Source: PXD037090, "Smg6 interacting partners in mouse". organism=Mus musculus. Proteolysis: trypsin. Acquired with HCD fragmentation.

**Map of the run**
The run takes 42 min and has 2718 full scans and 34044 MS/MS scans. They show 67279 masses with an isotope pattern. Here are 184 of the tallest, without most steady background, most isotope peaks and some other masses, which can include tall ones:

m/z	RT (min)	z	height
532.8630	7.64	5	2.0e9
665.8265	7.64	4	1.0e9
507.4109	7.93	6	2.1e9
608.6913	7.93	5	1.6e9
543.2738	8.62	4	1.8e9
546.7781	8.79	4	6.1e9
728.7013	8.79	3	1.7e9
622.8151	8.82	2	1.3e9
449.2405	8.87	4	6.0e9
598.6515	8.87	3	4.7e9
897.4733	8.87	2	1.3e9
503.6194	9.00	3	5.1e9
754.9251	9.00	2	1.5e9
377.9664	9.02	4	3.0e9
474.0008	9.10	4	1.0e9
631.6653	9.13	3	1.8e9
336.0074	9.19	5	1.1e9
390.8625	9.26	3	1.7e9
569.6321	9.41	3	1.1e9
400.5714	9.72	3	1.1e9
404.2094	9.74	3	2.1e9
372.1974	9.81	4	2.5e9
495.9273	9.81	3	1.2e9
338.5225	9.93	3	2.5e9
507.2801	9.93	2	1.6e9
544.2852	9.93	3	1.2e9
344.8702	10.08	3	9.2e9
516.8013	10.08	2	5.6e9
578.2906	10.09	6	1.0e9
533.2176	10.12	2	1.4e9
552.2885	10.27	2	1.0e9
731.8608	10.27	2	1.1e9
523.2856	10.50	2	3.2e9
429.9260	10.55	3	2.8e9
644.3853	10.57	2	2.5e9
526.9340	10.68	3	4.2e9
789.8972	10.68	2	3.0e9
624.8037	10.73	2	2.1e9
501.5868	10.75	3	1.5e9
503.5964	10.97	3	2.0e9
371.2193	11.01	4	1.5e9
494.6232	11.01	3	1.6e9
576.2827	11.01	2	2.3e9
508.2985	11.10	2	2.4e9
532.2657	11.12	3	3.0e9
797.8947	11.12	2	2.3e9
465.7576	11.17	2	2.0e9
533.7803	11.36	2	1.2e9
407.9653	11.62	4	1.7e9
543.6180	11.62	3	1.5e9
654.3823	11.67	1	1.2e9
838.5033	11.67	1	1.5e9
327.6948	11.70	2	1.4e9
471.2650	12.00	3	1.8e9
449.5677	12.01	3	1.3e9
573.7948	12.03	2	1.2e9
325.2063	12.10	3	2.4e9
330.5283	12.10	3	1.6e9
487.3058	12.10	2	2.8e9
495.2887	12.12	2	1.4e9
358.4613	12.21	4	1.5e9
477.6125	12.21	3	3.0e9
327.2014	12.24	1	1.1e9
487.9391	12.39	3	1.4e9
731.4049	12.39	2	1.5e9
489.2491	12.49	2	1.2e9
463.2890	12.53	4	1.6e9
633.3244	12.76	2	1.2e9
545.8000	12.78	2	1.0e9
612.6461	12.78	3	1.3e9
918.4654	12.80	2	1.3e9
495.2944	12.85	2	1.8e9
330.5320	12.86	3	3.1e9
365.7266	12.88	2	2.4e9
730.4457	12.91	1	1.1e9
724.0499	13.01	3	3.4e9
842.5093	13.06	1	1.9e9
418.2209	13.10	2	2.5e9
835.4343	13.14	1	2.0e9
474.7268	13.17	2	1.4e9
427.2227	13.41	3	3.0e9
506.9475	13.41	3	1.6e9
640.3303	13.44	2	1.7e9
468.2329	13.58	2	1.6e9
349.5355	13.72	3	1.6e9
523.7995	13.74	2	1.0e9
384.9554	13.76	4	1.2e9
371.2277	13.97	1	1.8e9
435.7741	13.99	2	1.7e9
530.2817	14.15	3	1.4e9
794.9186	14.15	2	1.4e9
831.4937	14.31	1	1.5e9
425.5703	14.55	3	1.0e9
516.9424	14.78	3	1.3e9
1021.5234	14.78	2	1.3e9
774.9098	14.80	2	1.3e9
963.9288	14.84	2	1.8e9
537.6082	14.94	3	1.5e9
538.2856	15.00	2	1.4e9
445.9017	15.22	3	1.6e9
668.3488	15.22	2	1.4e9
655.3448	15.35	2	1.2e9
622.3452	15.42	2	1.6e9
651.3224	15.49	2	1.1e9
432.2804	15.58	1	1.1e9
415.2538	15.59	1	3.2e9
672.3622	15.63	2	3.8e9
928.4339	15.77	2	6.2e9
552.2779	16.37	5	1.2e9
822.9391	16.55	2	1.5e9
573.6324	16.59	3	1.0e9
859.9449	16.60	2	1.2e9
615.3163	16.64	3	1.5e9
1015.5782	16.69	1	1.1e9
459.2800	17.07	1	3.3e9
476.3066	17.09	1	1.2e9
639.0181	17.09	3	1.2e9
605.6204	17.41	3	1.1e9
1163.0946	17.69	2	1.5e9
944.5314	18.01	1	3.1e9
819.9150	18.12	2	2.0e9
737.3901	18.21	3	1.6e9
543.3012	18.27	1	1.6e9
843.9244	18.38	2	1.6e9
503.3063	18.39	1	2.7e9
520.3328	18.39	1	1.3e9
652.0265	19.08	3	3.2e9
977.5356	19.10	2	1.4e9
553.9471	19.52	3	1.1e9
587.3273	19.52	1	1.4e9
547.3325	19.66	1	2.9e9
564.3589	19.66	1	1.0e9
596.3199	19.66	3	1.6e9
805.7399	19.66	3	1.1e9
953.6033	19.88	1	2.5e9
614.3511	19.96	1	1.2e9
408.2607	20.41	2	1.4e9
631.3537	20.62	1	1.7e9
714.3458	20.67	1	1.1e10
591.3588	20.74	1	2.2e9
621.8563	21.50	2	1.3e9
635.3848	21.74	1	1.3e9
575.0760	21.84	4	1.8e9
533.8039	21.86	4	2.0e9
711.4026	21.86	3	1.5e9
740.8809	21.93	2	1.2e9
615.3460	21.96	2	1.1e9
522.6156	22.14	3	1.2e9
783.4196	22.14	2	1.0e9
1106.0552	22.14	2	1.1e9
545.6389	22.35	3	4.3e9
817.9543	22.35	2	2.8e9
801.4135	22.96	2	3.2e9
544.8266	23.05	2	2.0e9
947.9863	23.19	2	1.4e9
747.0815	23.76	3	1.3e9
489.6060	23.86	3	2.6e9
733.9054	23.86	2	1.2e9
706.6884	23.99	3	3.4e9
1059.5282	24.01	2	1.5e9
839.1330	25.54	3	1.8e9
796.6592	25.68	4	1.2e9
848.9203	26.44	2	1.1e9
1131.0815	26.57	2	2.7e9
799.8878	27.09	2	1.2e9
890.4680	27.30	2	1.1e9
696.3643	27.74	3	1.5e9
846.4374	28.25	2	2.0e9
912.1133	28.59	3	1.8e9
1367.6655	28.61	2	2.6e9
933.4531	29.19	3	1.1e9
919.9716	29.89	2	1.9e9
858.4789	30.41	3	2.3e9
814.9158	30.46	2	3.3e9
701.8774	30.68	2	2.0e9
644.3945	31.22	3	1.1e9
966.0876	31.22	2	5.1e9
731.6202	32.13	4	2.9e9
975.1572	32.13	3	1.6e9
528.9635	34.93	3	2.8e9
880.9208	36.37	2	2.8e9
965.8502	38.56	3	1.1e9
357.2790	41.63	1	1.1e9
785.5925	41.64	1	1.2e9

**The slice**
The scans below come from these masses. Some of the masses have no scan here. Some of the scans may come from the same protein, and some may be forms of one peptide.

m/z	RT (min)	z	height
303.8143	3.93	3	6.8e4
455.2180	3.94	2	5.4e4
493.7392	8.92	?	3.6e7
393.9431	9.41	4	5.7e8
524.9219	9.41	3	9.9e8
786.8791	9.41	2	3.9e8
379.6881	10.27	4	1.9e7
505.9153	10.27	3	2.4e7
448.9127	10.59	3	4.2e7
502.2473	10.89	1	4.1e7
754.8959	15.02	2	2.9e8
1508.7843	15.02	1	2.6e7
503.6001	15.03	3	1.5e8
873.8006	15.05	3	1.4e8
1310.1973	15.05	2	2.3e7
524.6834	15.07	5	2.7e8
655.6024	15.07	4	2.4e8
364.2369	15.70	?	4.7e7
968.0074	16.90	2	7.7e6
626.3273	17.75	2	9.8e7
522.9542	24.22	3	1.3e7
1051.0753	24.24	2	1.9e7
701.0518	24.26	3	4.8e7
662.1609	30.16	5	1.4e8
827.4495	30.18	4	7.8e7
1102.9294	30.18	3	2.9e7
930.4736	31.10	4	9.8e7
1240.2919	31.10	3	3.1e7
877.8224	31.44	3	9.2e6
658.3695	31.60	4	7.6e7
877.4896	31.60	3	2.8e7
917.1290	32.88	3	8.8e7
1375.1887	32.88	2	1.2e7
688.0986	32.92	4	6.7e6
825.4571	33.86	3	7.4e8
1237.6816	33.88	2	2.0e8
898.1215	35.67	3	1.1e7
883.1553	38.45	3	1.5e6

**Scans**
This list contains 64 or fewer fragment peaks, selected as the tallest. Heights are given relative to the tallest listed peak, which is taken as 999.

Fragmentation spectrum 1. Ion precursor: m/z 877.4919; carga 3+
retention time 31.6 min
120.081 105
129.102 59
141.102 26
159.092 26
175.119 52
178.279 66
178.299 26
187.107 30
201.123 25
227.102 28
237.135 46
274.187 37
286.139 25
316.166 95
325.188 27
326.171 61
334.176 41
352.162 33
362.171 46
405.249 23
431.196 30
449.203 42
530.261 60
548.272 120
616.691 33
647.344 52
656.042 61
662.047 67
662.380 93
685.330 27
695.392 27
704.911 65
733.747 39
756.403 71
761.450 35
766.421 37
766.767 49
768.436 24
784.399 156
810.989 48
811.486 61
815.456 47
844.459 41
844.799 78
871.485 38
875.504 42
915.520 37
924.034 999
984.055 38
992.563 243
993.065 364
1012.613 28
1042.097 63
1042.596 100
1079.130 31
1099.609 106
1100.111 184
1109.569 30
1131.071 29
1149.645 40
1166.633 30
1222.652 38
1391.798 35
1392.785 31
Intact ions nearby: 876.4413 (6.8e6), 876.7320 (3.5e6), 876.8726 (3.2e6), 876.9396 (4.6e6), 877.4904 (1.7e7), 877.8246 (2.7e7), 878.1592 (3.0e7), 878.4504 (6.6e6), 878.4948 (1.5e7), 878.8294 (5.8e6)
Peak assignments: y1 +R (175.12); y12++ (704.91); y13++ +I (761.45); y14++ +V (810.99); y15++ +E (875.50); y16++ +P (924.03); y17++ +H (992.56); y18++ +V (1042.10); y19++ +D (1099.61); y21+++ +FV (815.46); b2 +VS (187.11); b3 +F (334.18); b5 +VD (548.27); b6 +V (647.34); b7 +H (784.40); b10 +PEV (1109.57); b11 +I (1222.65); y12-NH3 (1391.80); y16-NH3++ (915.52); y17-NH3++ (984.06); b3-H2O (316.17); b5-H2O (530.26); a7 (756.40); parent-H2O+++ (871.49); int(PE) (227.10); int(VH) (237.14); int(PVQ) (325.19); int(PEV) (326.17); int(DVH) (352.16); int(FVD) (362.17); int(SFVD) (449.20); imm. F (120.08); imm. W (159.09); y14++ isotope (811.49); y17++ isotope (993.07); y18++ isotope (1042.60); y19++ isotope (1100.11)
Leading candidate: VSFVDVHPEVIPVQLWGLVGQRR
Chance of being right: 0.99
Protein: Tudor domain-containing protein 6 (Tdrd6, P61407)

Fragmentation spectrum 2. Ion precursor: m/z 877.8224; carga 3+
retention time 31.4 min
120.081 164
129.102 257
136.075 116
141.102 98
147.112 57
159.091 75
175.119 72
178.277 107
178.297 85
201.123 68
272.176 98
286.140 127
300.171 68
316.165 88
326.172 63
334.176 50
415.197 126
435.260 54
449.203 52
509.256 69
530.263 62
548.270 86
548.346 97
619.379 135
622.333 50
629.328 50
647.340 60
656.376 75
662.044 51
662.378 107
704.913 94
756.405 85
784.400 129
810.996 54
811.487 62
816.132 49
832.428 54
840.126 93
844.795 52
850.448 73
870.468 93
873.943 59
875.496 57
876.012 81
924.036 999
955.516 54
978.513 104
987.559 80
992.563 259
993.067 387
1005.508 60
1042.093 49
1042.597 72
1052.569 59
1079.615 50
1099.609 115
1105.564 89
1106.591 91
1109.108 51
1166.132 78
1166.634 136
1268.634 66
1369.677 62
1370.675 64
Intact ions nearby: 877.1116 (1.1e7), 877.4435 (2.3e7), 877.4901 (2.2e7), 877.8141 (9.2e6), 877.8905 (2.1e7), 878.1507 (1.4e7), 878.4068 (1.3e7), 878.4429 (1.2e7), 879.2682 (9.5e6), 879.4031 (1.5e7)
Peak assignments: y1 +R (175.12); y11++ (656.38); y12++ +P (704.91); y14++ +VI (811.00); y15++ +E (875.50); y16++ +P (924.04); y17++ +H (992.56); y18++ +V (1042.09); y19++ +D (1099.61); b3 +VSF (334.18); b5 +VD (548.27); b6 +V (647.34); b7 +H (784.40); b3-H2O (316.17); b5-H2O (530.26); b6-H2O (629.33); a7 (756.41); int(PEV) (326.17); int(SFVD) (449.20); imm. F (120.08); imm. W (159.09); y17++ isotope (993.07); y18++ isotope (1042.60)
Leading candidate: VSFVDVHPEVIPVQLWGLVGQRR via the M+1 peak
Chance of being right: 0.85
Protein: Tudor domain-containing protein 6 (Tdrd6, P61407)

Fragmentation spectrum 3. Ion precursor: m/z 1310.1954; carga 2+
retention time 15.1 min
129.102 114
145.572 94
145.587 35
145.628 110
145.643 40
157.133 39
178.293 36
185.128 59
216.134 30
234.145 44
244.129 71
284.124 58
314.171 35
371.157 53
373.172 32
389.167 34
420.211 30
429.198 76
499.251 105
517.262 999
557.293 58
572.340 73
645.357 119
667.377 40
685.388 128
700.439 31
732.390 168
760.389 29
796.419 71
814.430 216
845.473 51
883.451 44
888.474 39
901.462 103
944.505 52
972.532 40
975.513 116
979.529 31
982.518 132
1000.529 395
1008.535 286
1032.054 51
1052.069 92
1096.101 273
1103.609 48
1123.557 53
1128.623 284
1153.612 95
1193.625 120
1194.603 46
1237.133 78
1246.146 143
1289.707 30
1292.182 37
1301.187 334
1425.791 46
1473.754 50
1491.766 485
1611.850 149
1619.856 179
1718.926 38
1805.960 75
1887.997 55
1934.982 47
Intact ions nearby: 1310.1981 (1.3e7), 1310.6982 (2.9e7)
Peak assignments: y2 +SK (234.15); y4 +GE (420.21); y5 +P (517.26); y6 +K (645.36); y7 +S (732.39); y8 +L (845.47); y9 +Y (1008.54); y10 +D (1123.56); y11 +A (1194.60); y14 +PSL (1491.77); y15 +K (1619.86); y16 +V (1718.93); y17 +S (1805.96); y19++ +KE (1032.05); y20++ +K (1096.10); y21++ +D (1153.61); b2 +AL (185.13); b3 +E (314.17); b4 +D (429.20); b5 +K (557.29); b6 +K (685.39); b7 +E (814.43); b8 +S (901.46); b9 +V (1000.53); b10 +K (1128.62); b13 +PSL (1425.79); b15 +AD (1611.85); b17 +YL (1888.00); b17++ (944.51); b19++ +SK (1052.07); b22++ +PGE (1193.63); b23++ +S (1237.13); y1-H2O (129.10); y2-H2O (216.13); y5-H2O (499.25); y14-H2O (1473.75); b6-H2O (667.38); b7-H2O (796.42); b8-H2O (883.45); b9-H2O (982.52); a2 (157.13); a9 (972.53); parent-H2O++ (1301.19); int(DK) (244.13); int(PGE) (284.12); int(PGES) (371.16); int(EDK) (373.17)
Leading candidate: ALEDKKESVKPSLADYLSKPGESK
Chance of being right: 0.99
Protein: a variant or close relative of Tudor domain-containing protein 6 (Tdrd6, P61407)

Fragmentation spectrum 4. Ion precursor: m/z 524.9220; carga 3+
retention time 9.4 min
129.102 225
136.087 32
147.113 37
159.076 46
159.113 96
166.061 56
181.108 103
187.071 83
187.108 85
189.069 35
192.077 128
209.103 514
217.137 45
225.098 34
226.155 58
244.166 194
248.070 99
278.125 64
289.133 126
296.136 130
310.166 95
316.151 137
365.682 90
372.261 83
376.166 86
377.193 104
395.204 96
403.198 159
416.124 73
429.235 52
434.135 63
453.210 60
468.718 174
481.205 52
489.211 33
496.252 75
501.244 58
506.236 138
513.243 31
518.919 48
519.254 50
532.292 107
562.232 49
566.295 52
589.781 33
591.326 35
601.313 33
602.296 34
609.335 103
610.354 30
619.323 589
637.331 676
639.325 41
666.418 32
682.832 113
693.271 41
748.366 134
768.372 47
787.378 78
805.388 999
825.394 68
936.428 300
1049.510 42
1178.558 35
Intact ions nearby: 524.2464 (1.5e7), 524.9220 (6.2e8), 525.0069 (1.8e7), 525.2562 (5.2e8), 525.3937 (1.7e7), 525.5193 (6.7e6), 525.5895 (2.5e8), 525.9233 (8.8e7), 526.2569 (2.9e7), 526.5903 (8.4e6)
Peak assignments: y1 +K (147.11); y2 +P (244.17); y3 +K (372.26); y4 +C(cam) (532.29); y5 +S (619.32); y5++ (310.17); y6 +E (748.37); y7 +G (805.39); y7++ (403.20); y8 +M (936.43); y8++ (468.72); y9 +I (1049.51); y10 +E (1178.56); y10++ (589.78); y12++ +SV (682.83); y13+++ +H (501.24); b2 +AH (209.10); b3 +S (296.14); b4 +V (395.20); b6 +EI (637.33); b7 +M (768.37); b8 +G (825.39); y1-H2O (129.10); y2-H2O (226.16); y5-H2O (601.31); y5-NH3 (602.30); y6-H2O++ (365.68); y7-H2O (787.38); b3-H2O (278.13); b4-H2O (377.19); b5-H2O (506.24); a2 (181.11); a6 (609.34); parent-H2O+++ (518.92); int(GE-CO) (159.08); int(SV-CO) (159.11); int(GE) (187.07); int(SV) (187.11); int(MG) (189.07); int(HS) (225.10); int(SC(cam)) (248.07); int(C(cam)K) (289.13); int(SVE) (316.15); int(SC(cam)K) (376.17); int(SVEI) (429.24); int(GESC(cam)) (434.14); int(HSVE) (453.21); parent-H2O+++ isotope (519.25)
Leading candidate: AHSVEIMGESC(cam)KPK
Chance of being right: 0.99
Protein: a variant or close relative of Tudor domain-containing protein 6 (Tdrd6, P61407)

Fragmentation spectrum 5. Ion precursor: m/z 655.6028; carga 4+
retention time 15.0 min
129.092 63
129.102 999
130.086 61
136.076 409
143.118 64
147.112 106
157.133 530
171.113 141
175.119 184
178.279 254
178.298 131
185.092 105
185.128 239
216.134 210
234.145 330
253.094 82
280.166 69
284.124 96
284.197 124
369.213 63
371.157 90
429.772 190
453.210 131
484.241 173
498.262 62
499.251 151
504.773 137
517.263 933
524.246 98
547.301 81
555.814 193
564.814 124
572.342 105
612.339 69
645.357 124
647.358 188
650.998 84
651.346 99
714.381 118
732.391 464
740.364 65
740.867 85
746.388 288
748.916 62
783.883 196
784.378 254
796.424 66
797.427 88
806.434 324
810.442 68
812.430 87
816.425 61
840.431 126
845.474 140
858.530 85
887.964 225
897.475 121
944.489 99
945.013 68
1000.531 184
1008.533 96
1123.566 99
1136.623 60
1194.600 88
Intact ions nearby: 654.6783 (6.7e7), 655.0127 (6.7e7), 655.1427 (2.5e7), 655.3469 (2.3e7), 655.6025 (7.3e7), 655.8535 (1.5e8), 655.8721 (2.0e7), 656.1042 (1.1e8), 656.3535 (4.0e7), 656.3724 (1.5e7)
Same neutral mass as scan 3, in a different charge state and at about the same time. Recurring here: that scan's y2, y5, y6, y7, y8, y9, y10 and y11.
Peak assignments: y1 +K (147.11); y2 +S (234.15); y5 +PGE (517.26); y6 +K (645.36); y7 +S (732.39); y8 +L (845.47); y9 +Y (1008.53); y9++ (504.77); y10 +D (1123.57); y11 +A (1194.60); y14++ +PSL (746.39); y15++ +K (810.44); y22+++ (812.43); b2 +AL (185.13); b9 (1000.53); b10++ +K (564.81); b14++ (748.92); b15++ +D (806.43); b16++ +Y (887.96); y1-H2O (129.10); y1-NH3 (130.09); y2-H2O (216.13); y5-H2O (499.25); y7-H2O (714.38); b7-H2O (796.42); b10-H2O++ (555.81); b15-H2O++ (797.43); a2 (157.13); parent-NH3++++ (651.35); int(PS) (185.09); int(PGE) (284.12); int(PSLA) (369.21); int(PGES) (371.16); int(PSLAD) (484.24); imm. Y (136.08)
Leading candidate: ALEDKKESVKPSLADYLSKPGESK
Chance of being right: 0.99
Protein: a variant or close relative of Tudor domain-containing protein 6 (Tdrd6, P61407)

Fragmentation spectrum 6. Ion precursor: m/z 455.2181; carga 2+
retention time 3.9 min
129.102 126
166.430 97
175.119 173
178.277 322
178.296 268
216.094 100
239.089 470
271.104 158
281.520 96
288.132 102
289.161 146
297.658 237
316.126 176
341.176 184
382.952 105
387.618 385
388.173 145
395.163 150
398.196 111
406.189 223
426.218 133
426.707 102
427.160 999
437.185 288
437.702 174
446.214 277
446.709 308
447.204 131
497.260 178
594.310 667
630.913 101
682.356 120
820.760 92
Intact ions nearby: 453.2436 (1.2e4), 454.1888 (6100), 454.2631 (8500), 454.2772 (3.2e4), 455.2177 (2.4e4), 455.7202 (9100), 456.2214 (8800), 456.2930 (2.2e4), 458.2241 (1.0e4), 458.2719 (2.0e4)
Peak assignments: y1 +R (175.12); y3 +GG (289.16); y4 +H (426.22); y5 +A (497.26); y6 +P (594.31); y6++ (297.66); y7++ +S (341.18); y8++ +N (398.20); y9++ +G (426.71); b4 (316.13); b5-H2O (395.16); a4 (288.13); parent-H2O++ (446.21); parent-NH3++ (446.71)
Leading candidate: GGNSPAHGGR
Chance of being right: 0.99
Protein: a variant or close relative of Tudor domain-containing protein 6 (Tdrd6, P61407)

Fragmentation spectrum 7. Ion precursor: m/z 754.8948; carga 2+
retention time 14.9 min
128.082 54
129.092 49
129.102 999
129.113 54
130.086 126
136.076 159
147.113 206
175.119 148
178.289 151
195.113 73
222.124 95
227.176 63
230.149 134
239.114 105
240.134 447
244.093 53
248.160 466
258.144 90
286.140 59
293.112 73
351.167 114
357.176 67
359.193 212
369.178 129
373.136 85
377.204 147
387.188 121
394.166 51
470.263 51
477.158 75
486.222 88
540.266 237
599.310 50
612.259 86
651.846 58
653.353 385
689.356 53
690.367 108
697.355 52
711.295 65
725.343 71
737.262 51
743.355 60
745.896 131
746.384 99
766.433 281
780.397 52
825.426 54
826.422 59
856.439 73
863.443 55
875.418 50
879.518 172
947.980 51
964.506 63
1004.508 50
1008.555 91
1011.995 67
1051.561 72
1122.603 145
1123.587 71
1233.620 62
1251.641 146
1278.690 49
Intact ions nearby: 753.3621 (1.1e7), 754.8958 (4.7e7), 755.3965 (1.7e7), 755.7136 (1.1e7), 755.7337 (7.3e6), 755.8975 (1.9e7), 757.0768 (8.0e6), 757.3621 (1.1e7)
Peak assignments: y1 +K (147.11); y2 +T (248.16); y3 +E (377.20); y4 +Y (540.27); y5 +L (653.35); y6 +I (766.43); y7 +I (879.52); y8 +E (1008.56); y9 +N (1122.60); y10 +E (1251.64); y11++ +K (690.37); b2 +EK (258.14); b3 +E (387.19); b6 +NEI (743.36); b7 +I (856.44); y1-H2O (129.10); y1-NH3 (130.09); b2-H2O (240.13); b3-H2O (369.18); b5-H2O (612.26); b6-H2O (725.34); a2 (230.15); a3 (359.19); parent-H2O++ (745.90); parent-NH3++ (746.38); int(II) (227.18); int(EN) (244.09); int(YE) (293.11); int(NEI) (357.18); int(ENE) (373.14); int(NEII) (470.26); int(ENEI) (486.22); imm. Y (136.08)
Leading candidate: EKENEIILYETK
Chance of being right: 0.99
Protein: a variant or close relative of Tudor domain-containing protein 6 (Tdrd6, P61407)

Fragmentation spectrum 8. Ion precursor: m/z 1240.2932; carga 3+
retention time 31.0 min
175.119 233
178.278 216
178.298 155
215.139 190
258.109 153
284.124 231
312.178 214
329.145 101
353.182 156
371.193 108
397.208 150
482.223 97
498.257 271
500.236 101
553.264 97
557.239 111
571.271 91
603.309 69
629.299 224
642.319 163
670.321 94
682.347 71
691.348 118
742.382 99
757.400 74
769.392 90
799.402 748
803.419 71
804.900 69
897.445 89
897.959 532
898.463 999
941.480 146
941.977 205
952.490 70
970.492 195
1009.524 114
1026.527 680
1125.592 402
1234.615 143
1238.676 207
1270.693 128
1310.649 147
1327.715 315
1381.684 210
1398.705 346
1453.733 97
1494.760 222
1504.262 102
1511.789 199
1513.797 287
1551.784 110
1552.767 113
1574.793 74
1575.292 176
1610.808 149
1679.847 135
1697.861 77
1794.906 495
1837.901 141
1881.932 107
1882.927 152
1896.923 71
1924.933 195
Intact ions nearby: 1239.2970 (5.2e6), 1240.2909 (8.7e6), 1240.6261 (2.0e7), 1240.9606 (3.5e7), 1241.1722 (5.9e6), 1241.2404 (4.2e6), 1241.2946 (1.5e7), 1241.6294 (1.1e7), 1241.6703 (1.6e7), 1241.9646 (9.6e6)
Peak assignments: y1 +R (175.12); y2 +H (312.18); y3 +W (498.26); y4 +M (629.30); y5 +L (742.38); y6 +G (799.40); y7 +V (898.46); y8 +Q (1026.53); y9 +V (1125.59); y10 +L (1238.68); y11 +C(cam) (1398.71); y12 +L (1511.79); y14 +GE (1697.86); y15 +P (1794.91); y15++ (897.96); y16 +S (1881.93); y16++ (941.48); y30++ (1574.79); b3 +EIQ (371.19); b4 +E (500.24); b5 +A (571.27); b6 +A (642.32); b9 +ATR (970.49); b12 +GPW (1310.65); b13 +A (1381.68); b13++ (691.35); b14 +L (1494.76); b15 +G (1551.78); b16++ +G (804.90); b17 +A (1679.85); b19 +SA (1837.90); b20 +S (1924.93); b3-H2O (353.18); b4-H2O (482.22); b5-H2O (553.26); b9-H2O (952.49); b10-H2O (1009.52); b13-H2O++ (682.35); a2 (215.14); parent-NH3+++ (1234.62); int(QE) (258.11); int(PGE) (284.12); int(QEA) (329.15); int(PGEL) (397.21); int(PGELC(cam)) (557.24); int(PGELC(cam)L) (670.32); y16++ isotope (941.98); y30++ isotope (1575.29); y16 isotope (1882.93)
Leading candidate: EIQEAAATRGPWALGGASASPGELC(cam)LVQVGLMWHR
Chance of being right: 0.99
Protein: Tudor domain-containing protein 6 (Tdrd6, P61407)

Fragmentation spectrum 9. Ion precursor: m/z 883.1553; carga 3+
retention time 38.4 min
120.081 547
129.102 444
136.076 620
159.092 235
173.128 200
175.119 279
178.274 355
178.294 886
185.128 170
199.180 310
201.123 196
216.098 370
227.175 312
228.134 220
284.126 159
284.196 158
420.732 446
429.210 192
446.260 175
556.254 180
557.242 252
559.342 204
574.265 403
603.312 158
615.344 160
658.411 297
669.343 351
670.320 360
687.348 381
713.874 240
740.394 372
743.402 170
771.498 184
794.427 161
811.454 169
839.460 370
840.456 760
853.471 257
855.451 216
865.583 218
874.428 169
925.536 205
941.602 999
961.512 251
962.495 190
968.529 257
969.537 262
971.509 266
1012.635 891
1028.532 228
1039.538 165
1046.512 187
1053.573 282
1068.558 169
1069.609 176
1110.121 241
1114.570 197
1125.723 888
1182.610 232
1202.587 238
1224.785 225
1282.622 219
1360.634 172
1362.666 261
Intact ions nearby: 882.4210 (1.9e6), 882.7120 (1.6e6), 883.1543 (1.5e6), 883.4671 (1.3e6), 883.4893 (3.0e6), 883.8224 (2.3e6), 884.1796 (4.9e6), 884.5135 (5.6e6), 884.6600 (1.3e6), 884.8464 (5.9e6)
Peak assignments: y18++ (1053.57); y19++ +L (1110.12); y21+++ +NV (811.45); b2 +NT (216.10); b4 +NV (429.21); y1-H2O (129.10); imm. Y (136.08)
Leading candidate: NTNVLEQLSYNIMQLSKALLNLK
Chance of being right: 0.60
Protein: a variant or close relative of Tudor domain-containing protein 6 (Tdrd6, P61407), if the peptide is right

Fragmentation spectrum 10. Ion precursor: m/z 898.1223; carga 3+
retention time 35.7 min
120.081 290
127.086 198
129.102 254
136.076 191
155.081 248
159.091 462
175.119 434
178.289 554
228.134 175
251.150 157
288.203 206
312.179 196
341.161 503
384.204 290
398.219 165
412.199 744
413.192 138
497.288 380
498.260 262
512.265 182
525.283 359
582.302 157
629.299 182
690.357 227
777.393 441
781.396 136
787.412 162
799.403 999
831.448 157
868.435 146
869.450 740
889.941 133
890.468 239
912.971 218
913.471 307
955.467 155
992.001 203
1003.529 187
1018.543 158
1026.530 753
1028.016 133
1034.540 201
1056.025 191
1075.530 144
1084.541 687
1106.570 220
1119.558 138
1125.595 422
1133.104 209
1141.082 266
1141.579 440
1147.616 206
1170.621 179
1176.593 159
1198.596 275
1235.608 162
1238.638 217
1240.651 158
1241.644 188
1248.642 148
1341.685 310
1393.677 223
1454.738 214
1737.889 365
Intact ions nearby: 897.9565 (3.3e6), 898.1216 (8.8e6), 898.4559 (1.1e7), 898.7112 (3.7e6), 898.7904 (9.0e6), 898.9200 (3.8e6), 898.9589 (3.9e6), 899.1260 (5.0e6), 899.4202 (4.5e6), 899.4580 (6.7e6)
Relative to scan 8, this peptide measures about 1026.51 Da lighter. The peaks in common include scan 8's y1, y2, y3, y4, y6, y8 and y9. Moved by the same mass: scan 8's b15 to 525.28 (b5 here).
Peak assignments: y1 +R (175.12); y2 +H (312.18); y3 +W (498.26); y4 +M (629.30); y6 +GL (799.40); y8 +QV (1026.53); y9 +V (1125.60); y11 +CL (1341.69); y15 (1737.89); y15++ (869.45); y16++ +S (912.97); y18++ +SA (992.00); y20++ +GA (1056.03); y21++ +G (1084.54); y22++ +L (1141.08); y23++ +A (1176.59); b2 +GP (155.08); b3 +W (341.16); b4 +A (412.20); b5 +L (525.28); b6 +G (582.30); b10 (868.44); b11 +S (955.47); y21-H2O++ (1075.53); a2 (127.09); a4 (384.20); a5 (497.29); int(VQ) (228.13); imm. W (159.09); y16++ isotope (913.47); y22++ isotope (1141.58)
Leading candidate: GPWALGGASASPGELCLVQVGLMWHR
Chance of being right: 0.99
Protein: Tudor domain-containing protein 6 (Tdrd6, P61407)

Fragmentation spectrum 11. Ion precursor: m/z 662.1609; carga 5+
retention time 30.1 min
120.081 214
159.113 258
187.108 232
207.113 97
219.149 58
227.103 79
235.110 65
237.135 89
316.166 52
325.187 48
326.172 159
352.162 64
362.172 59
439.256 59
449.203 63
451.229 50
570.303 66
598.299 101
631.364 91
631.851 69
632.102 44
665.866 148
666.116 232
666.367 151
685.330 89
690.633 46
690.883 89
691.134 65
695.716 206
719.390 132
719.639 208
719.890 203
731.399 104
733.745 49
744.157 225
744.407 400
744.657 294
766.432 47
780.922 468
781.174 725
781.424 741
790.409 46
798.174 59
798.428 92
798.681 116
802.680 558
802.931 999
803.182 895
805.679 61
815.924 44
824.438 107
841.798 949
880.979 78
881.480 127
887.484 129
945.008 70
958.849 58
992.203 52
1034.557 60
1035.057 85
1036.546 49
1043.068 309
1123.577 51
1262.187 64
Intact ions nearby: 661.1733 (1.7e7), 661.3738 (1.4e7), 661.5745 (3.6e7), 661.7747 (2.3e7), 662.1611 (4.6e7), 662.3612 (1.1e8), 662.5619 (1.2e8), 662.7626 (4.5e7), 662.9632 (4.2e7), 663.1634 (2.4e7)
Compared with scan 1, this peptide measures about 676.31 Da heavier. Recurring here: scan 1's b2. Moved by the same mass, divided by the ion's charge: scan 1's y12++ to 1043.07 (y17++ here), y16++ to 1262.19 (y21++ here).
Peak assignments: y12++ (731.40); y13++ +W (824.44); y14++ +L (880.98); y15++ +Q (945.01); y17++ +PV (1043.07); y17+++ (695.72); y19+++ +VI (766.43); y21++ +PE (1262.19); y21+++ (841.80); y22+++ +H (887.48); y24+++ +DV (958.85); b2 +VS (187.11); y13-NH3++ (815.92); y17-NH3++ (1034.56); b3-H2O (316.17); a2 (159.11); int(PVQ) (325.19); int(PEV) (326.17); int(DVH) (352.16); int(FVD) (362.17); int(PEVI) (439.26); int(SFVD) (449.20); int(VDVH) (451.23); imm. F (120.08); y14++ isotope (881.48); y17-NH3++ isotope (1035.06)
Leading candidate: VSFVDVHPEVIPVQLWGLVGQRREEYVR
Chance of being right: 0.90
Protein: Tudor domain-containing protein 6 (Tdrd6, P61407)

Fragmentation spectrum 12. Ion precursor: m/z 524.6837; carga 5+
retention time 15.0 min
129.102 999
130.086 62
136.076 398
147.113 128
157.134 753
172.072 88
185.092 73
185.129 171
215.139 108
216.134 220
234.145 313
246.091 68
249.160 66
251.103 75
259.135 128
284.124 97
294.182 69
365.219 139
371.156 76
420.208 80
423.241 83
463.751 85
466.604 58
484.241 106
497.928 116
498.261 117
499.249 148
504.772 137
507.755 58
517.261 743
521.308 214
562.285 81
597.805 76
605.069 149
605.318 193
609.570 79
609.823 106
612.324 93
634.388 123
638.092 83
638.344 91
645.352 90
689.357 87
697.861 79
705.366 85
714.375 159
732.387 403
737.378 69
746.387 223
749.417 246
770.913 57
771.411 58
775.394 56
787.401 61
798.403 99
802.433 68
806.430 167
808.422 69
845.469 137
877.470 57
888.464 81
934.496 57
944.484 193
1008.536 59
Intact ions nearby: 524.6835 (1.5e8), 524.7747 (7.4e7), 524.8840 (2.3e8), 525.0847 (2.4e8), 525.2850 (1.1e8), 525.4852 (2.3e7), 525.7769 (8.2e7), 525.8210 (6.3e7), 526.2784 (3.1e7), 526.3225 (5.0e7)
Same neutral mass as scan 5, in a different charge state and at about the same time. The peaks in common include that scan's y2, y5, y6, y7, y8, y9, y9++ and y14++.
Peak assignments: y1 +K (147.11); y2 +S (234.15); y4 +GE (420.21); y5 +P (517.26); y5++ (259.14); y6 +K (645.35); y7 +S (732.39); y8 +L (845.47); y8++ (423.24); y9 +Y (1008.54); y9++ (504.77); y10++ +D (562.29); y11++ +A (597.81); y13++ +SL (697.86); y14++ +P (746.39); y14+++ (497.93); b2 +AL (185.13); b15++ (806.43); y1-H2O (129.10); y1-NH3 (130.09); y2-H2O (216.13); y5-H2O (499.25); y7-H2O (714.38); y14-H2O++ (737.38); a2 (157.13); int(PS) (185.09); int(PGE) (284.12); int(PGES) (371.16); int(PSLAD) (484.24); imm. Y (136.08); y14+++ isotope (498.26)
Leading candidate: ALEDKKESVKPSLADYLSKPGESK
Chance of being right: 0.99
Protein: a variant or close relative of Tudor domain-containing protein 6 (Tdrd6, P61407)

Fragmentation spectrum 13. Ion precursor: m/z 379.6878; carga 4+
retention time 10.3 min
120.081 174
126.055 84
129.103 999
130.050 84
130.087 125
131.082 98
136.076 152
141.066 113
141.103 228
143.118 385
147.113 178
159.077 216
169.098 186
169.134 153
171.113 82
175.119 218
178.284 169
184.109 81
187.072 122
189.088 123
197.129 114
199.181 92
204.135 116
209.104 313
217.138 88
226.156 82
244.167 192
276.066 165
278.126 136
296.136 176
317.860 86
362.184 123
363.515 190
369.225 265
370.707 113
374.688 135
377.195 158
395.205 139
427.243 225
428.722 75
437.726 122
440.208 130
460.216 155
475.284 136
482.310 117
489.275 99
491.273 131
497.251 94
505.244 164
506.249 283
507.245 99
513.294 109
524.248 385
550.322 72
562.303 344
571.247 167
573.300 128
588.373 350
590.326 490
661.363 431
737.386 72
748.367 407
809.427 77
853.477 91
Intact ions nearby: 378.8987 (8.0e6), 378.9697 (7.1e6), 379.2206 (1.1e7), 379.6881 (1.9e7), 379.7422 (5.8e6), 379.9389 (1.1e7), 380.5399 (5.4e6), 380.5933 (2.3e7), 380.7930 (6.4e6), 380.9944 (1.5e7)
Relative to scan 4, the neutral mass is about 57.02 Da lighter. The peaks in common include scan 4's b2, b3, b4, y1 and y2. Moved by the same mass, divided by the ion's charge: scan 4's y5 to 562.30, y7 to 748.37, y7++ to 374.69, y8++ to 440.21.
Peak assignments: y1 +K (147.11); y2 +P (244.17); y5 +SCK (562.30); y7 +GE (748.37); y7++ (374.69); y8++ +M (440.21); b2 +AH (209.10); b3 +S (296.14); b4 +V (395.21); b5 +E (524.25); y1-H2O (129.10); y1-NH3 (130.09); y2-H2O (226.16); b3-H2O (278.13); b4-H2O (377.20)
Leading candidate: AHSVEIMGESCKPK
Chance of being right: 0.99
Protein: a variant or close relative of Tudor domain-containing protein 6 (Tdrd6, P61407)

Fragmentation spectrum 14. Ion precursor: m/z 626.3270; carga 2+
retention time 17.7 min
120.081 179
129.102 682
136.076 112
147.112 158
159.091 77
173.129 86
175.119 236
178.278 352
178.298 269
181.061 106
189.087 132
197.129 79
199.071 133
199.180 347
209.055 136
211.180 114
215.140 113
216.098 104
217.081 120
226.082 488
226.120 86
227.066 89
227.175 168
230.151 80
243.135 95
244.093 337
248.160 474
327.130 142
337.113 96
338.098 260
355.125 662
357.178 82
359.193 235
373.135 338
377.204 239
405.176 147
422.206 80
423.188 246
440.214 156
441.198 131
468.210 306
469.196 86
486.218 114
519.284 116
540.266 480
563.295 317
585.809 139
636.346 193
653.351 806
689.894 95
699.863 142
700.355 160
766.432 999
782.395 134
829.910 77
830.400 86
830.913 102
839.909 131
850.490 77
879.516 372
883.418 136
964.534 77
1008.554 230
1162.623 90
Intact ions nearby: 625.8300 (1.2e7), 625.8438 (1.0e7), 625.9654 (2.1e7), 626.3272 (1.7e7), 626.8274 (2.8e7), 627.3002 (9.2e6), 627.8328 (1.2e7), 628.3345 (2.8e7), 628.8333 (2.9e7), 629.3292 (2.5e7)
Against scan 7, this peptide measures about 257.14 Da lighter. Shared peaks include that scan's y1, y2, y3, y4, y5, y6, y7 and y8. Shifted by that mass: scan 7's b6 to 486.22 (b4 here).
Peak assignments: y1 +K (147.11); y2 +T (248.16); y3 +E (377.20); y4 +Y (540.27); y5 +L (653.35); y6 +I (766.43); y7 +I (879.52); y8 +E (1008.55); b2 +EN (244.09); b3 +E (373.14); b4 +I (486.22); y1-H2O (129.10); y2-H2O (230.15); y3-H2O (359.19); b2-H2O (226.08); b2-NH3 (227.07); b3-H2O (355.13); b4-H2O (468.21); b4-NH3 (469.20); a2 (216.10); int(II-CO) (199.18); int(EI-CO) (215.14); int(II) (227.18); int(EI) (243.14); int(NEI) (357.18); int(ILYE) (519.28); imm. Y (136.08)
Leading candidate: ENEIILYETK
Chance of being right: 0.99
Protein: a variant or close relative of Tudor domain-containing protein 6 (Tdrd6, P61407)

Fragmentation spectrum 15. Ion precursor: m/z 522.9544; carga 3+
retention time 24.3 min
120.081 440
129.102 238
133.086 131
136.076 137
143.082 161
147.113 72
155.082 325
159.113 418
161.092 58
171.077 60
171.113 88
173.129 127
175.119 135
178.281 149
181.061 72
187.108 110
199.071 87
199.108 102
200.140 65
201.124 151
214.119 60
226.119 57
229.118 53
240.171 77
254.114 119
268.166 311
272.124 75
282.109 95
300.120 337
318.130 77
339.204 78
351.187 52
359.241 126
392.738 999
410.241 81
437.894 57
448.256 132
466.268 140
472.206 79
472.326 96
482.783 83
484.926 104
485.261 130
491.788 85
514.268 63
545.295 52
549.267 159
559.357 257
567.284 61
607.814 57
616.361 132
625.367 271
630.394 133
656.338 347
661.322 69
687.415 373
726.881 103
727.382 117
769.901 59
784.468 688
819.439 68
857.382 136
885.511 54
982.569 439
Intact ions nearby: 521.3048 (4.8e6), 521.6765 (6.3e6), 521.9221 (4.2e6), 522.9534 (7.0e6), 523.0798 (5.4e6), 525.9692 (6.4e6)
Peak assignments: y1 +R (175.12); y3 +AL (359.24); y4 +L (472.33); y5 +S (559.36); y6 +A (630.39); y7 +G (687.42); y8 +P (784.47); y8++ (392.74); y9 +T (885.51); y10 +P (982.57); y10++ (491.79); y13++ +PGL (625.37); b3 +(ac)-SST (318.13); b5 +PG (472.21); y10-H2O++ (482.78); y13-H2O++ (616.36); b2-H2O (199.07); b3-H2O (300.12); b6-H2O (567.28); int(PG) (155.08); int(GL) (171.11); int(SL-CO) (173.13); int(TP) (199.11); int(SL) (201.12); int(PGA) (226.12); int(PGL) (268.17); int(PGLPT) (466.27)
Leading candidate: (ac)-SSTPGLPTPGASLALR
Chance of being right: 0.99
Protein: Tudor domain-containing protein 6 (Tdrd6, P61407)

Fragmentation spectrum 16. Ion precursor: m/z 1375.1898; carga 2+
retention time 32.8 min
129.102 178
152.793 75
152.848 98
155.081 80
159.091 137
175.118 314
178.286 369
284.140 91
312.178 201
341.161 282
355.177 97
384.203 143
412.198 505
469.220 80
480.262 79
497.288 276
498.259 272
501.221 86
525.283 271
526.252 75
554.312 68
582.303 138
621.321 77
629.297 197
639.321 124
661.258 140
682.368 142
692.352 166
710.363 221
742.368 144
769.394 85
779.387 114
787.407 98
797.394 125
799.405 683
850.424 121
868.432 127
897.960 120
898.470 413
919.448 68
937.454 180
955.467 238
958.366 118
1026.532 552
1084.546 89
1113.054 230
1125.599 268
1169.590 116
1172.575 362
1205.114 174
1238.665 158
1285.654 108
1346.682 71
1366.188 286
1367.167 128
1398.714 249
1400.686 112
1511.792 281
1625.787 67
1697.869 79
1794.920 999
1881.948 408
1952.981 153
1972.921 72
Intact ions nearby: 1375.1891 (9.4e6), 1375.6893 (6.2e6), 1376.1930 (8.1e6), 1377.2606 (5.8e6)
Relative to scan 10, this peptide measures about 57.02 Da heavier. Shared peaks include that scan's b11, y1, y2, y3, y4, y6, y8 and y9. Moved by the same mass, divided by the ion's charge: that scan's y11 to 1398.71, y15 to 1794.92, y15++ to 897.96, y20++ to 1084.55, y21++ to 1113.05.
Peak assignments: y1 +R (175.12); y2 +H (312.18); y3 +W (498.26); y4 +M (629.30); y6 +GL (799.41); y7 +V (898.47); y8 +Q (1026.53); y9 +V (1125.60); y11 +C(cam)L (1398.71); y12 +L (1511.79); y14 +GE (1697.87); y15 +P (1794.92); y15++ (897.96); y16 +S (1881.95); y17 +A (1952.98); y20++ +GAS (1084.55); y21++ +G (1113.05); y22++ +L (1169.59); y23++ +A (1205.11); y25++ +PW (1346.68); b2 +GP (155.08); b3 +W (341.16); b4 +A (412.20); b5 +L (525.28); b6 +G (582.30); b7 +G (639.32); b8 +A (710.36); b9 +S (797.39); b10 +A (868.43); b11 +S (955.47); b7-H2O (621.32); b8-H2O (692.35); b9-H2O (779.39); b10-H2O (850.42); b11-H2O (937.45); a4 (384.20); a5 (497.29); a6 (554.31); a8 (682.37); a9 (769.39); parent-H2O++ (1366.19); int(PW) (284.14); int(PWA) (355.18); imm. W (159.09)
Leading candidate: GPWALGGASASPGELC(cam)LVQVGLMWHR
Chance of being right: 0.99
Protein: Tudor domain-containing protein 6 (Tdrd6, P61407)

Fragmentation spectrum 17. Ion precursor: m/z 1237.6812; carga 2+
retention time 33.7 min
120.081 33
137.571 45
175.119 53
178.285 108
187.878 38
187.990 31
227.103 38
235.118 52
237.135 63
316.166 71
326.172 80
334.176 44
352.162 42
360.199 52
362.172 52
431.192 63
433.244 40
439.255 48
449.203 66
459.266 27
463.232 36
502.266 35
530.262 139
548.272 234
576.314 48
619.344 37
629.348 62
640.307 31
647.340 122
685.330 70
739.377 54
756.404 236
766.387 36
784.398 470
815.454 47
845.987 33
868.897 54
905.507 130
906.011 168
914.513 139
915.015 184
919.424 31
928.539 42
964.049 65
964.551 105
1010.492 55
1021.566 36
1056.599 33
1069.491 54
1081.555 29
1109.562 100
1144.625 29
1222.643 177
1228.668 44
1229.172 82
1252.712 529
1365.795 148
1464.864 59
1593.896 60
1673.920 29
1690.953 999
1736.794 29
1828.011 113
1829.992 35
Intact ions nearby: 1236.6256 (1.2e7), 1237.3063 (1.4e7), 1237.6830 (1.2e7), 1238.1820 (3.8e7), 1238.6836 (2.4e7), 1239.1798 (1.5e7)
Relative to scan 1, this peptide measures about 156.11 Da lighter. The peaks in common include scan 1's b3, b5, b6, b7, b10, b11 and y1. Moved by the same mass, divided by the ion's charge: that scan's y16++ to 845.99 (y15++ here), y17++ to 914.51 (y16++ here), y18++ to 964.05 (y17++ here), y19++ to 1021.57 (y18++ here).
Peak assignments: y1 +R (175.12); y3 +GQ (360.20); y4 +V (459.27); y7 +WGL (815.45); y8 +L (928.54); y9 +Q (1056.60); y11 +PV (1252.71); y12 +I (1365.80); y13 +V (1464.86); y14 +E (1593.90); y15 +P (1690.95); y15++ (845.99); y16 +H (1828.01); y16++ (914.51); y17++ +V (964.05); y18++ +D (1021.57); y20++ +FV (1144.63); b3 +VSF (334.18); b4 +V (433.24); b5 +D (548.27); b6 +V (647.34); b7 +H (784.40); b9 +PE (1010.49); b10 +V (1109.56); b11 +I (1222.64); y15-NH3 (1673.92); y16-H2O++ (905.51); y16-NH3++ (906.01); b3-H2O (316.17); b5-H2O (530.26); b7-H2O (766.39); a6 (619.34); a7 (756.40); parent-H2O++ (1228.67); parent-NH3++ (1229.17); int(PE) (227.10); int(HP) (235.12); int(VH) (237.14); int(PEV) (326.17); int(DVH) (352.16); int(FVD) (362.17); int(PEVI) (439.26); int(SFVD) (449.20); int(VHPE) (463.23); imm. F (120.08); y16++ isotope (915.02); y17++ isotope (964.55)
Leading candidate: VSFVDVHPEVIPVQLWGLVGQR
Chance of being right: 0.99
Protein: Tudor domain-containing protein 6 (Tdrd6, P61407)

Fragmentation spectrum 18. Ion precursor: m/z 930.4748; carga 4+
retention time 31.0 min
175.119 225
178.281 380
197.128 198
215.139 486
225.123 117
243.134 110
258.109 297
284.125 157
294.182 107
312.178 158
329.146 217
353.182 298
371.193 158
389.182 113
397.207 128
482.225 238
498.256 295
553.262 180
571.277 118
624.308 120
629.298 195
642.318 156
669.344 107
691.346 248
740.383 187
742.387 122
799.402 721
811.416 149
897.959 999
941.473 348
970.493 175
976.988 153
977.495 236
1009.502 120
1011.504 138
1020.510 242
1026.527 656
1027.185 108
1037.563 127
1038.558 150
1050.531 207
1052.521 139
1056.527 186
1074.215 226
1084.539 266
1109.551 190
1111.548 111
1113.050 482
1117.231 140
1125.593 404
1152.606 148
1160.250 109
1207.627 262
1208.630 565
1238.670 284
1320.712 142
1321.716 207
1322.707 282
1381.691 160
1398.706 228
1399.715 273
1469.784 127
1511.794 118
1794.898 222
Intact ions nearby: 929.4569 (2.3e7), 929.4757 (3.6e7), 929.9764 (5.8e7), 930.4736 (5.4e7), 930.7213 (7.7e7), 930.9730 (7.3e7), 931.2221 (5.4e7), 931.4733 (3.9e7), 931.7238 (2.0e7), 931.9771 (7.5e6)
Same neutral mass as scan 8, in a different charge state and at about the same time. Shared peaks include that scan's y8, y9, y10, y11, y12, y15, y15++ and y16++.
Peak assignments: y1 +R (175.12); y2 +H (312.18); y3 +W (498.26); y4 +M (629.30); y5 +L (742.39); y6 +G (799.40); y8 +QV (1026.53); y9 +V (1125.59); y10 +L (1238.67); y11 +C(cam) (1398.71); y12 +L (1511.79); y15 +PGE (1794.90); y15++ (897.96); y16++ +S (941.47); y17++ +A (976.99); y18++ +S (1020.51); y20++ +GA (1084.54); y21++ +G (1113.05); b2 +EI (243.13); b3 +Q (371.19); b5 +EA (571.28); b9 (970.49); b13 (1381.69); b13++ (691.35); b21++ (1011.50); b2-H2O (225.12); b3-H2O (353.18); b4-H2O (482.23); b5-H2O (553.26); b10-H2O (1009.50); a2 (215.14); int(QE) (258.11); int(PGE) (284.13); int(QEA) (329.15); int(PGEL) (397.21); y17++ isotope (977.50); y11 isotope (1399.72)
Leading candidate: EIQEAAATRGPWALGGASASPGELC(cam)LVQVGLMWHR
Chance of being right: 0.99
Protein: Tudor domain-containing protein 6 (Tdrd6, P61407)

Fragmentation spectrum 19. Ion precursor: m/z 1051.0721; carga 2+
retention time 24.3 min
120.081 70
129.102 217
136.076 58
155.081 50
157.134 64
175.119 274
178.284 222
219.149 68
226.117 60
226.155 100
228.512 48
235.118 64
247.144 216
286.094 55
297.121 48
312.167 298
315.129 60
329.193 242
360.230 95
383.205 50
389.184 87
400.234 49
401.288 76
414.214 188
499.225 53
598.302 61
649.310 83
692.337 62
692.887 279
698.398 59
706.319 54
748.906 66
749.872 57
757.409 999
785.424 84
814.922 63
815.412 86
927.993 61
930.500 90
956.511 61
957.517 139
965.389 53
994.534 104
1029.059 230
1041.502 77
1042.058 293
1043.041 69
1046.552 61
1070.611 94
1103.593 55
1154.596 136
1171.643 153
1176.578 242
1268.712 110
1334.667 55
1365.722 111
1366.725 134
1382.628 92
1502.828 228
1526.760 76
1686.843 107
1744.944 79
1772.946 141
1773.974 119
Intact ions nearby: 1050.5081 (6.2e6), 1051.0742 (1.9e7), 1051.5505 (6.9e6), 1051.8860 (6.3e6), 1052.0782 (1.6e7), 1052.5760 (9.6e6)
Peak assignments: y1 +R (175.12); y3 +PG (329.19); y4 +A (400.23); y9 (785.42); y11 +TA (957.52); y12 +I (1070.61); y13 +T (1171.64); y15++ +GR (692.89); y16++ +E (757.41); y17++ +D (814.92); y19++ +LL (927.99); b2 +VF (247.14); b3 +L (360.23); b8 (930.50); b18 (1772.95); y3-NH3 (312.17); y4-NH3 (383.21); y13-NH3 (1154.60); y16-NH3++ (748.91); a2 (219.15); parent-H2O++ (1042.06); int(PG) (155.08); int(APG) (226.12); imm. F (120.08)
Leading candidate: VFLLDEGRTITAGAGSLAPGR
Chance of being right: 0.99
Protein: Tudor domain-containing protein 6 (Tdrd6, P61407)

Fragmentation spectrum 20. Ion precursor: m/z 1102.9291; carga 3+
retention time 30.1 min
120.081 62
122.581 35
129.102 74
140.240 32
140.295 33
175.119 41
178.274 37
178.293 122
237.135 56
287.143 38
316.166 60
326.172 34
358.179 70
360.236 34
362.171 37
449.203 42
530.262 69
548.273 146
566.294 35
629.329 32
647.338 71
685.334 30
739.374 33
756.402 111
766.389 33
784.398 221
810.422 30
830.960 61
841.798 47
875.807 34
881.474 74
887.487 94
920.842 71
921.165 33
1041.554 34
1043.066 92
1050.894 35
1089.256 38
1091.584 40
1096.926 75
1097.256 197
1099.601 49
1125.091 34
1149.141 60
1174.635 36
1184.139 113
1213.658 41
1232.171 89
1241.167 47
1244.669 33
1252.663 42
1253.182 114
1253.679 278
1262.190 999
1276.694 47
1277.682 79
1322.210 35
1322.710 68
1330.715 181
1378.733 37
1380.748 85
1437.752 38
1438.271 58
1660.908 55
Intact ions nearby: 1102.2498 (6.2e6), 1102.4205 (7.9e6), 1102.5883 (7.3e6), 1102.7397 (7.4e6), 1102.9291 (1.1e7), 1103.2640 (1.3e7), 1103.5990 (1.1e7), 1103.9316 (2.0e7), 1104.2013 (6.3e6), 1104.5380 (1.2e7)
Against scan 1, the neutral mass is about 676.31 Da heavier. Shared peaks include that scan's b5, b6, b7 and y1. Moved by the same mass, divided by the ion's charge: that scan's y12++ to 1043.07 (y17++ here), y13++ to 1099.60 (y18++ here), y14++ to 1149.14 (y19++ here), y15++ to 1213.66 (y20++ here), y16++ to 1262.19 (y21++ here).
Peak assignments: y1 +R (175.12); y4 +EYV (566.29); y17++ (1043.07); y18++ +I (1099.60); y19++ +V (1149.14); y20++ +E (1213.66); y21++ +P (1262.19); y22++ +H (1330.72); y24++ +DV (1437.75); b5 (548.27); b6 +V (647.34); b7 +H (784.40); y21-H2O++ (1253.18); y21-NH3++ (1253.68); y22-NH3++ (1322.21); b3-H2O (316.17); b5-H2O (530.26); b6-H2O (629.33); b7-H2O (766.39); a7 (756.40); parent-H2O+++ (1096.93); parent-NH3+++ (1097.26); int(VH) (237.14); int(PEV) (326.17); int(FVD) (362.17); int(SFVD) (449.20); imm. F (120.08); y22-NH3++ isotope (1322.71)
Leading candidate: VSFVDVHPEVIPVQLWGLVGQRREEYVR
Chance of being right: 0.90
Protein: Tudor domain-containing protein 6 (Tdrd6, P61407)

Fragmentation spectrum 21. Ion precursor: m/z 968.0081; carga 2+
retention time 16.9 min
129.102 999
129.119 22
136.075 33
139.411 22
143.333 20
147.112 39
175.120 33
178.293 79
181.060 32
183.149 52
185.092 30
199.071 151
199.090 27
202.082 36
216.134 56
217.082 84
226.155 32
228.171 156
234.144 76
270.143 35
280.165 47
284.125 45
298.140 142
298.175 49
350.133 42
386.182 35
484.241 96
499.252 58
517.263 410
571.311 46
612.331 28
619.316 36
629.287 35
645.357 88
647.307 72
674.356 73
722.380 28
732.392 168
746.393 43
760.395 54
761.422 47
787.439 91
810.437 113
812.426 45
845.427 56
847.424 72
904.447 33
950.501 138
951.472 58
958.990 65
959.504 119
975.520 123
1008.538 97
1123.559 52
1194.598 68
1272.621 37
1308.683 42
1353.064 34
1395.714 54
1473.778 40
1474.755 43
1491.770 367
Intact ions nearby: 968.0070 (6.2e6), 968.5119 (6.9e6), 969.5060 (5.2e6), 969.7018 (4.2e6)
Against scan 3, this peptide measures about 684.37 Da lighter. The peaks in common include scan 3's y2, y5, y6, y7, y9, y10, y11 and y14. Shifted by that mass: that scan's b8 to 217.08 (b2 here).
Peak assignments: y1 +K (147.11); y2 +S (234.14); y5 +PGE (517.26); y6 +K (645.36); y7 +S (732.39); y9 +YL (1008.54); y10 +D (1123.56); y11 +A (1194.60); y14 +PSL (1491.77); y14++ (746.39); y15++ +K (810.44); b2 +ES (217.08); y1-H2O (129.10); y2-H2O (216.13); y5-H2O (499.25); y14-NH3 (1474.76); b2-H2O (199.07); b3-H2O (298.14); parent-H2O++ (958.99); parent-NH3++ (959.50); int(PS) (185.09); int(KP) (226.16); int(VK) (228.17); int(PSL-H2O) (280.17); int(PGE) (284.13); int(PSL) (298.18); int(ADY) (350.13); int(PSLAD) (484.24); int(PSLADY) (647.31); imm. Y (136.08)
Leading candidate: ESVKPSLADYLSKPGESK
Chance of being right: 0.99
Protein: a variant or close relative of Tudor domain-containing protein 6 (Tdrd6, P61407)

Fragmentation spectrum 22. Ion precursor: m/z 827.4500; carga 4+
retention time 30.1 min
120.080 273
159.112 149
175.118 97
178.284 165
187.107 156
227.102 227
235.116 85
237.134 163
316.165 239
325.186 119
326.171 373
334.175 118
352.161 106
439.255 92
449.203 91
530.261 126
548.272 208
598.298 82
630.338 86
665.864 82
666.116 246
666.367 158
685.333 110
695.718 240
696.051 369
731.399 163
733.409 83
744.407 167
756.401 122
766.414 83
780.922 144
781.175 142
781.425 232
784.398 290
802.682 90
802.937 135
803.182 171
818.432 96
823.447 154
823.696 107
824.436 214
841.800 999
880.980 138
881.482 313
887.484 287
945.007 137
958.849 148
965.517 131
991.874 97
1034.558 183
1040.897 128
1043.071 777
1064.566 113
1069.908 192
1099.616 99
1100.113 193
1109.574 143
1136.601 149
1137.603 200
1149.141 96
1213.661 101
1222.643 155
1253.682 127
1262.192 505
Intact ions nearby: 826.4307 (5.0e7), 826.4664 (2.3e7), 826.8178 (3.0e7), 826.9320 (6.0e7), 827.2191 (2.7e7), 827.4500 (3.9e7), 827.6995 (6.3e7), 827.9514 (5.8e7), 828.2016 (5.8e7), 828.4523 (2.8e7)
Same neutral mass as scan 11, at another charge and at about the same time. Shared peaks include that scan's y14++, y15++, y17++, y17+++, y21++, y21+++, y22+++ and y24+++.
Peak assignments: y1 +R (175.12); y12++ (731.40); y13++ +W (824.44); y14++ +L (880.98); y15++ +Q (945.01); y15+++ (630.34); y17++ +PV (1043.07); y17+++ (695.72); y18++ +I (1099.62); y18+++ (733.41); y19++ +V (1149.14); y20++ +E (1213.66); y21++ +P (1262.19); y21+++ (841.80); y22+++ +H (887.48); y24+++ +DV (958.85); y25+++ +V (991.87); y26+++ +F (1040.90); y26++++ (780.92); y27+++ +S (1069.91); y27++++ (802.68); b2 +VS (187.11); b3 +F (334.18); b5 +VD (548.27); b7 +VH (784.40); b10 +PEV (1109.57); b11 +I (1222.64); y17-NH3++ (1034.56); y21-NH3++ (1253.68); b3-H2O (316.17); b5-H2O (530.26); a2 (159.11); a7 (756.40); int(PE) (227.10); int(HP) (235.12); int(VH) (237.13); int(PVQ) (325.19); int(PEV) (326.17); int(DVH) (352.16); int(PEVI) (439.26); int(SFVD) (449.20); imm. F (120.08); y17+++ isotope (696.05); y26++++ isotope (781.18); y26++++ 2nd isotope (781.43); y27++++ isotope (802.94); y27++++ 2nd isotope (803.18); y18++ isotope (1100.11)
Leading candidate: VSFVDVHPEVIPVQLWGLVGQRREEYVR
Chance of being right: 0.99
Protein: Tudor domain-containing protein 6 (Tdrd6, P61407)

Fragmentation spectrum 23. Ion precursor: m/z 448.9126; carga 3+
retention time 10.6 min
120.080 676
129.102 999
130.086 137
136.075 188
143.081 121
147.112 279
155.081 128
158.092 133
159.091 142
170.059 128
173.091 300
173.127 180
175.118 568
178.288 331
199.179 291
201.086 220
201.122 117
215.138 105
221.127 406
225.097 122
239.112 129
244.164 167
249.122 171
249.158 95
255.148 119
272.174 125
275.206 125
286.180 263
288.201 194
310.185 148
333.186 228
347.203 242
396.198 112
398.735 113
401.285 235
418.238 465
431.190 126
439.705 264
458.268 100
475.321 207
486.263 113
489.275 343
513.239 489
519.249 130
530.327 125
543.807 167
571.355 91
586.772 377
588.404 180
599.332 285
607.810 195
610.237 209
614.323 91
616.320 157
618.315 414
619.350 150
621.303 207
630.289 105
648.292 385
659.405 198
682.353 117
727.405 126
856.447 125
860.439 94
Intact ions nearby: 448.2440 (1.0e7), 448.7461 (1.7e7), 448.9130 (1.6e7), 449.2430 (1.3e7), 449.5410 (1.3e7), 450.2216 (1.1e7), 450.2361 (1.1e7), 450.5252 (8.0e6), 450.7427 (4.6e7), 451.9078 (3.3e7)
Peak assignments: y1 +R (175.12); y3 +AT (347.20); y4 +A (418.24); y5 +A (489.28); y6 +E (618.32); y11++ (616.32); b2 +LS (201.12); b4 +RE (486.26); b6 +IQ (727.41); b7 +E (856.45); y1-NH3 (158.09); y11-NH3++ (607.81); a2 (173.13); a4 (458.27)
Leading candidate: LSREIQEAAATR
Chance of being right: 0.98
Protein: Tudor domain-containing protein 6 (Tdrd6, P61407)

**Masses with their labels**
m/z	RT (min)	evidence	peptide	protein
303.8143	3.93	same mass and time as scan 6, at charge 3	GGNSPAHGGR	a variant or close relative of Tdrd6
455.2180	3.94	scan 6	GGNSPAHGGR	a variant or close relative of Tdrd6
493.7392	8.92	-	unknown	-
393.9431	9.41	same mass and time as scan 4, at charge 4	AHSVEIMGESC(cam)KPK	a variant or close relative of Tdrd6
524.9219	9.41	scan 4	AHSVEIMGESC(cam)KPK	a variant or close relative of Tdrd6
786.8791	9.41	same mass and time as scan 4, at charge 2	AHSVEIMGESC(cam)KPK	a variant or close relative of Tdrd6
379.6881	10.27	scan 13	AHSVEIMGESCKPK	a variant or close relative of Tdrd6
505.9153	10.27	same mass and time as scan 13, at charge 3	AHSVEIMGESCKPK	a variant or close relative of Tdrd6
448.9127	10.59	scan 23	LSREIQEAAATR	Tdrd6
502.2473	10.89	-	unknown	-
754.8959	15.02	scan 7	EKENEIILYETK	a variant or close relative of Tdrd6
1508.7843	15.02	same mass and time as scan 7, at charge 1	EKENEIILYETK	a variant or close relative of Tdrd6
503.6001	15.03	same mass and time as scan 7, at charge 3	EKENEIILYETK	a variant or close relative of Tdrd6
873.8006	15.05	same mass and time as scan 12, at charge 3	ALEDKKESVKPSLADYLSKPGESK	a variant or close relative of Tdrd6
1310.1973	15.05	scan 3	ALEDKKESVKPSLADYLSKPGESK	a variant or close relative of Tdrd6
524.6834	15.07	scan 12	ALEDKKESVKPSLADYLSKPGESK	a variant or close relative of Tdrd6
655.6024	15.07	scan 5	ALEDKKESVKPSLADYLSKPGESK	a variant or close relative of Tdrd6
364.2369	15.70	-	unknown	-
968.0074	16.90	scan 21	ESVKPSLADYLSKPGESK	a variant or close relative of Tdrd6
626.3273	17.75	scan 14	ENEIILYETK	a variant or close relative of Tdrd6
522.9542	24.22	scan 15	(ac)-SSTPGLPTPGASLALR	Tdrd6
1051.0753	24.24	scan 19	VFLLDEGRTITAGAGSLAPGR	Tdrd6
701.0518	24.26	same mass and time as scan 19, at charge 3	VFLLDEGRTITAGAGSLAPGR	Tdrd6
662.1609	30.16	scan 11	VSFVDVHPEVIPVQLWGLVGQRREEYVR	Tdrd6
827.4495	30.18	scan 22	VSFVDVHPEVIPVQLWGLVGQRREEYVR	Tdrd6
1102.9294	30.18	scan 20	VSFVDVHPEVIPVQLWGLVGQRREEYVR	Tdrd6
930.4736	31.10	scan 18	EIQEAAATRGPWALGGASASPGELC(cam)LVQVGLMWHR	Tdrd6
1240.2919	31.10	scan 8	EIQEAAATRGPWALGGASASPGELC(cam)LVQVGLMWHR	Tdrd6
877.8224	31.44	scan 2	VSFVDVHPEVIPVQLWGLVGQRR via the M+1 peak	Tdrd6
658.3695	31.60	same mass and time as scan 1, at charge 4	VSFVDVHPEVIPVQLWGLVGQRR	Tdrd6
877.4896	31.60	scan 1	VSFVDVHPEVIPVQLWGLVGQRR	Tdrd6
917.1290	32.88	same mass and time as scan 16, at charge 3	GPWALGGASASPGELC(cam)LVQVGLMWHR	Tdrd6
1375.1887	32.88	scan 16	GPWALGGASASPGELC(cam)LVQVGLMWHR	Tdrd6
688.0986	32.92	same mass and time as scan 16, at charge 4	GPWALGGASASPGELC(cam)LVQVGLMWHR	Tdrd6
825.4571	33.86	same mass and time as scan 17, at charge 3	VSFVDVHPEVIPVQLWGLVGQR	Tdrd6
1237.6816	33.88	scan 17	VSFVDVHPEVIPVQLWGLVGQR	Tdrd6
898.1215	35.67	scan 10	GPWALGGASASPGELCLVQVGLMWHR	Tdrd6
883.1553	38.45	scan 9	NTNVLEQLSYNIMQLSKALLNLK (uncertain)	a variant or close relative of Tdrd6, if the peptide is right

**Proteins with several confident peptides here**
- Scans 1, 2, 3, 4, 5, 6, 7, 8, 10, 11, 12, 13, 14, 15, 16, 17, 18, 19, 20, 21, 22 and 23: 14 peptides of Tudor domain-containing protein 6 (Tdrd6, P61407) or of its close relatives. Scan 9 may belong here too.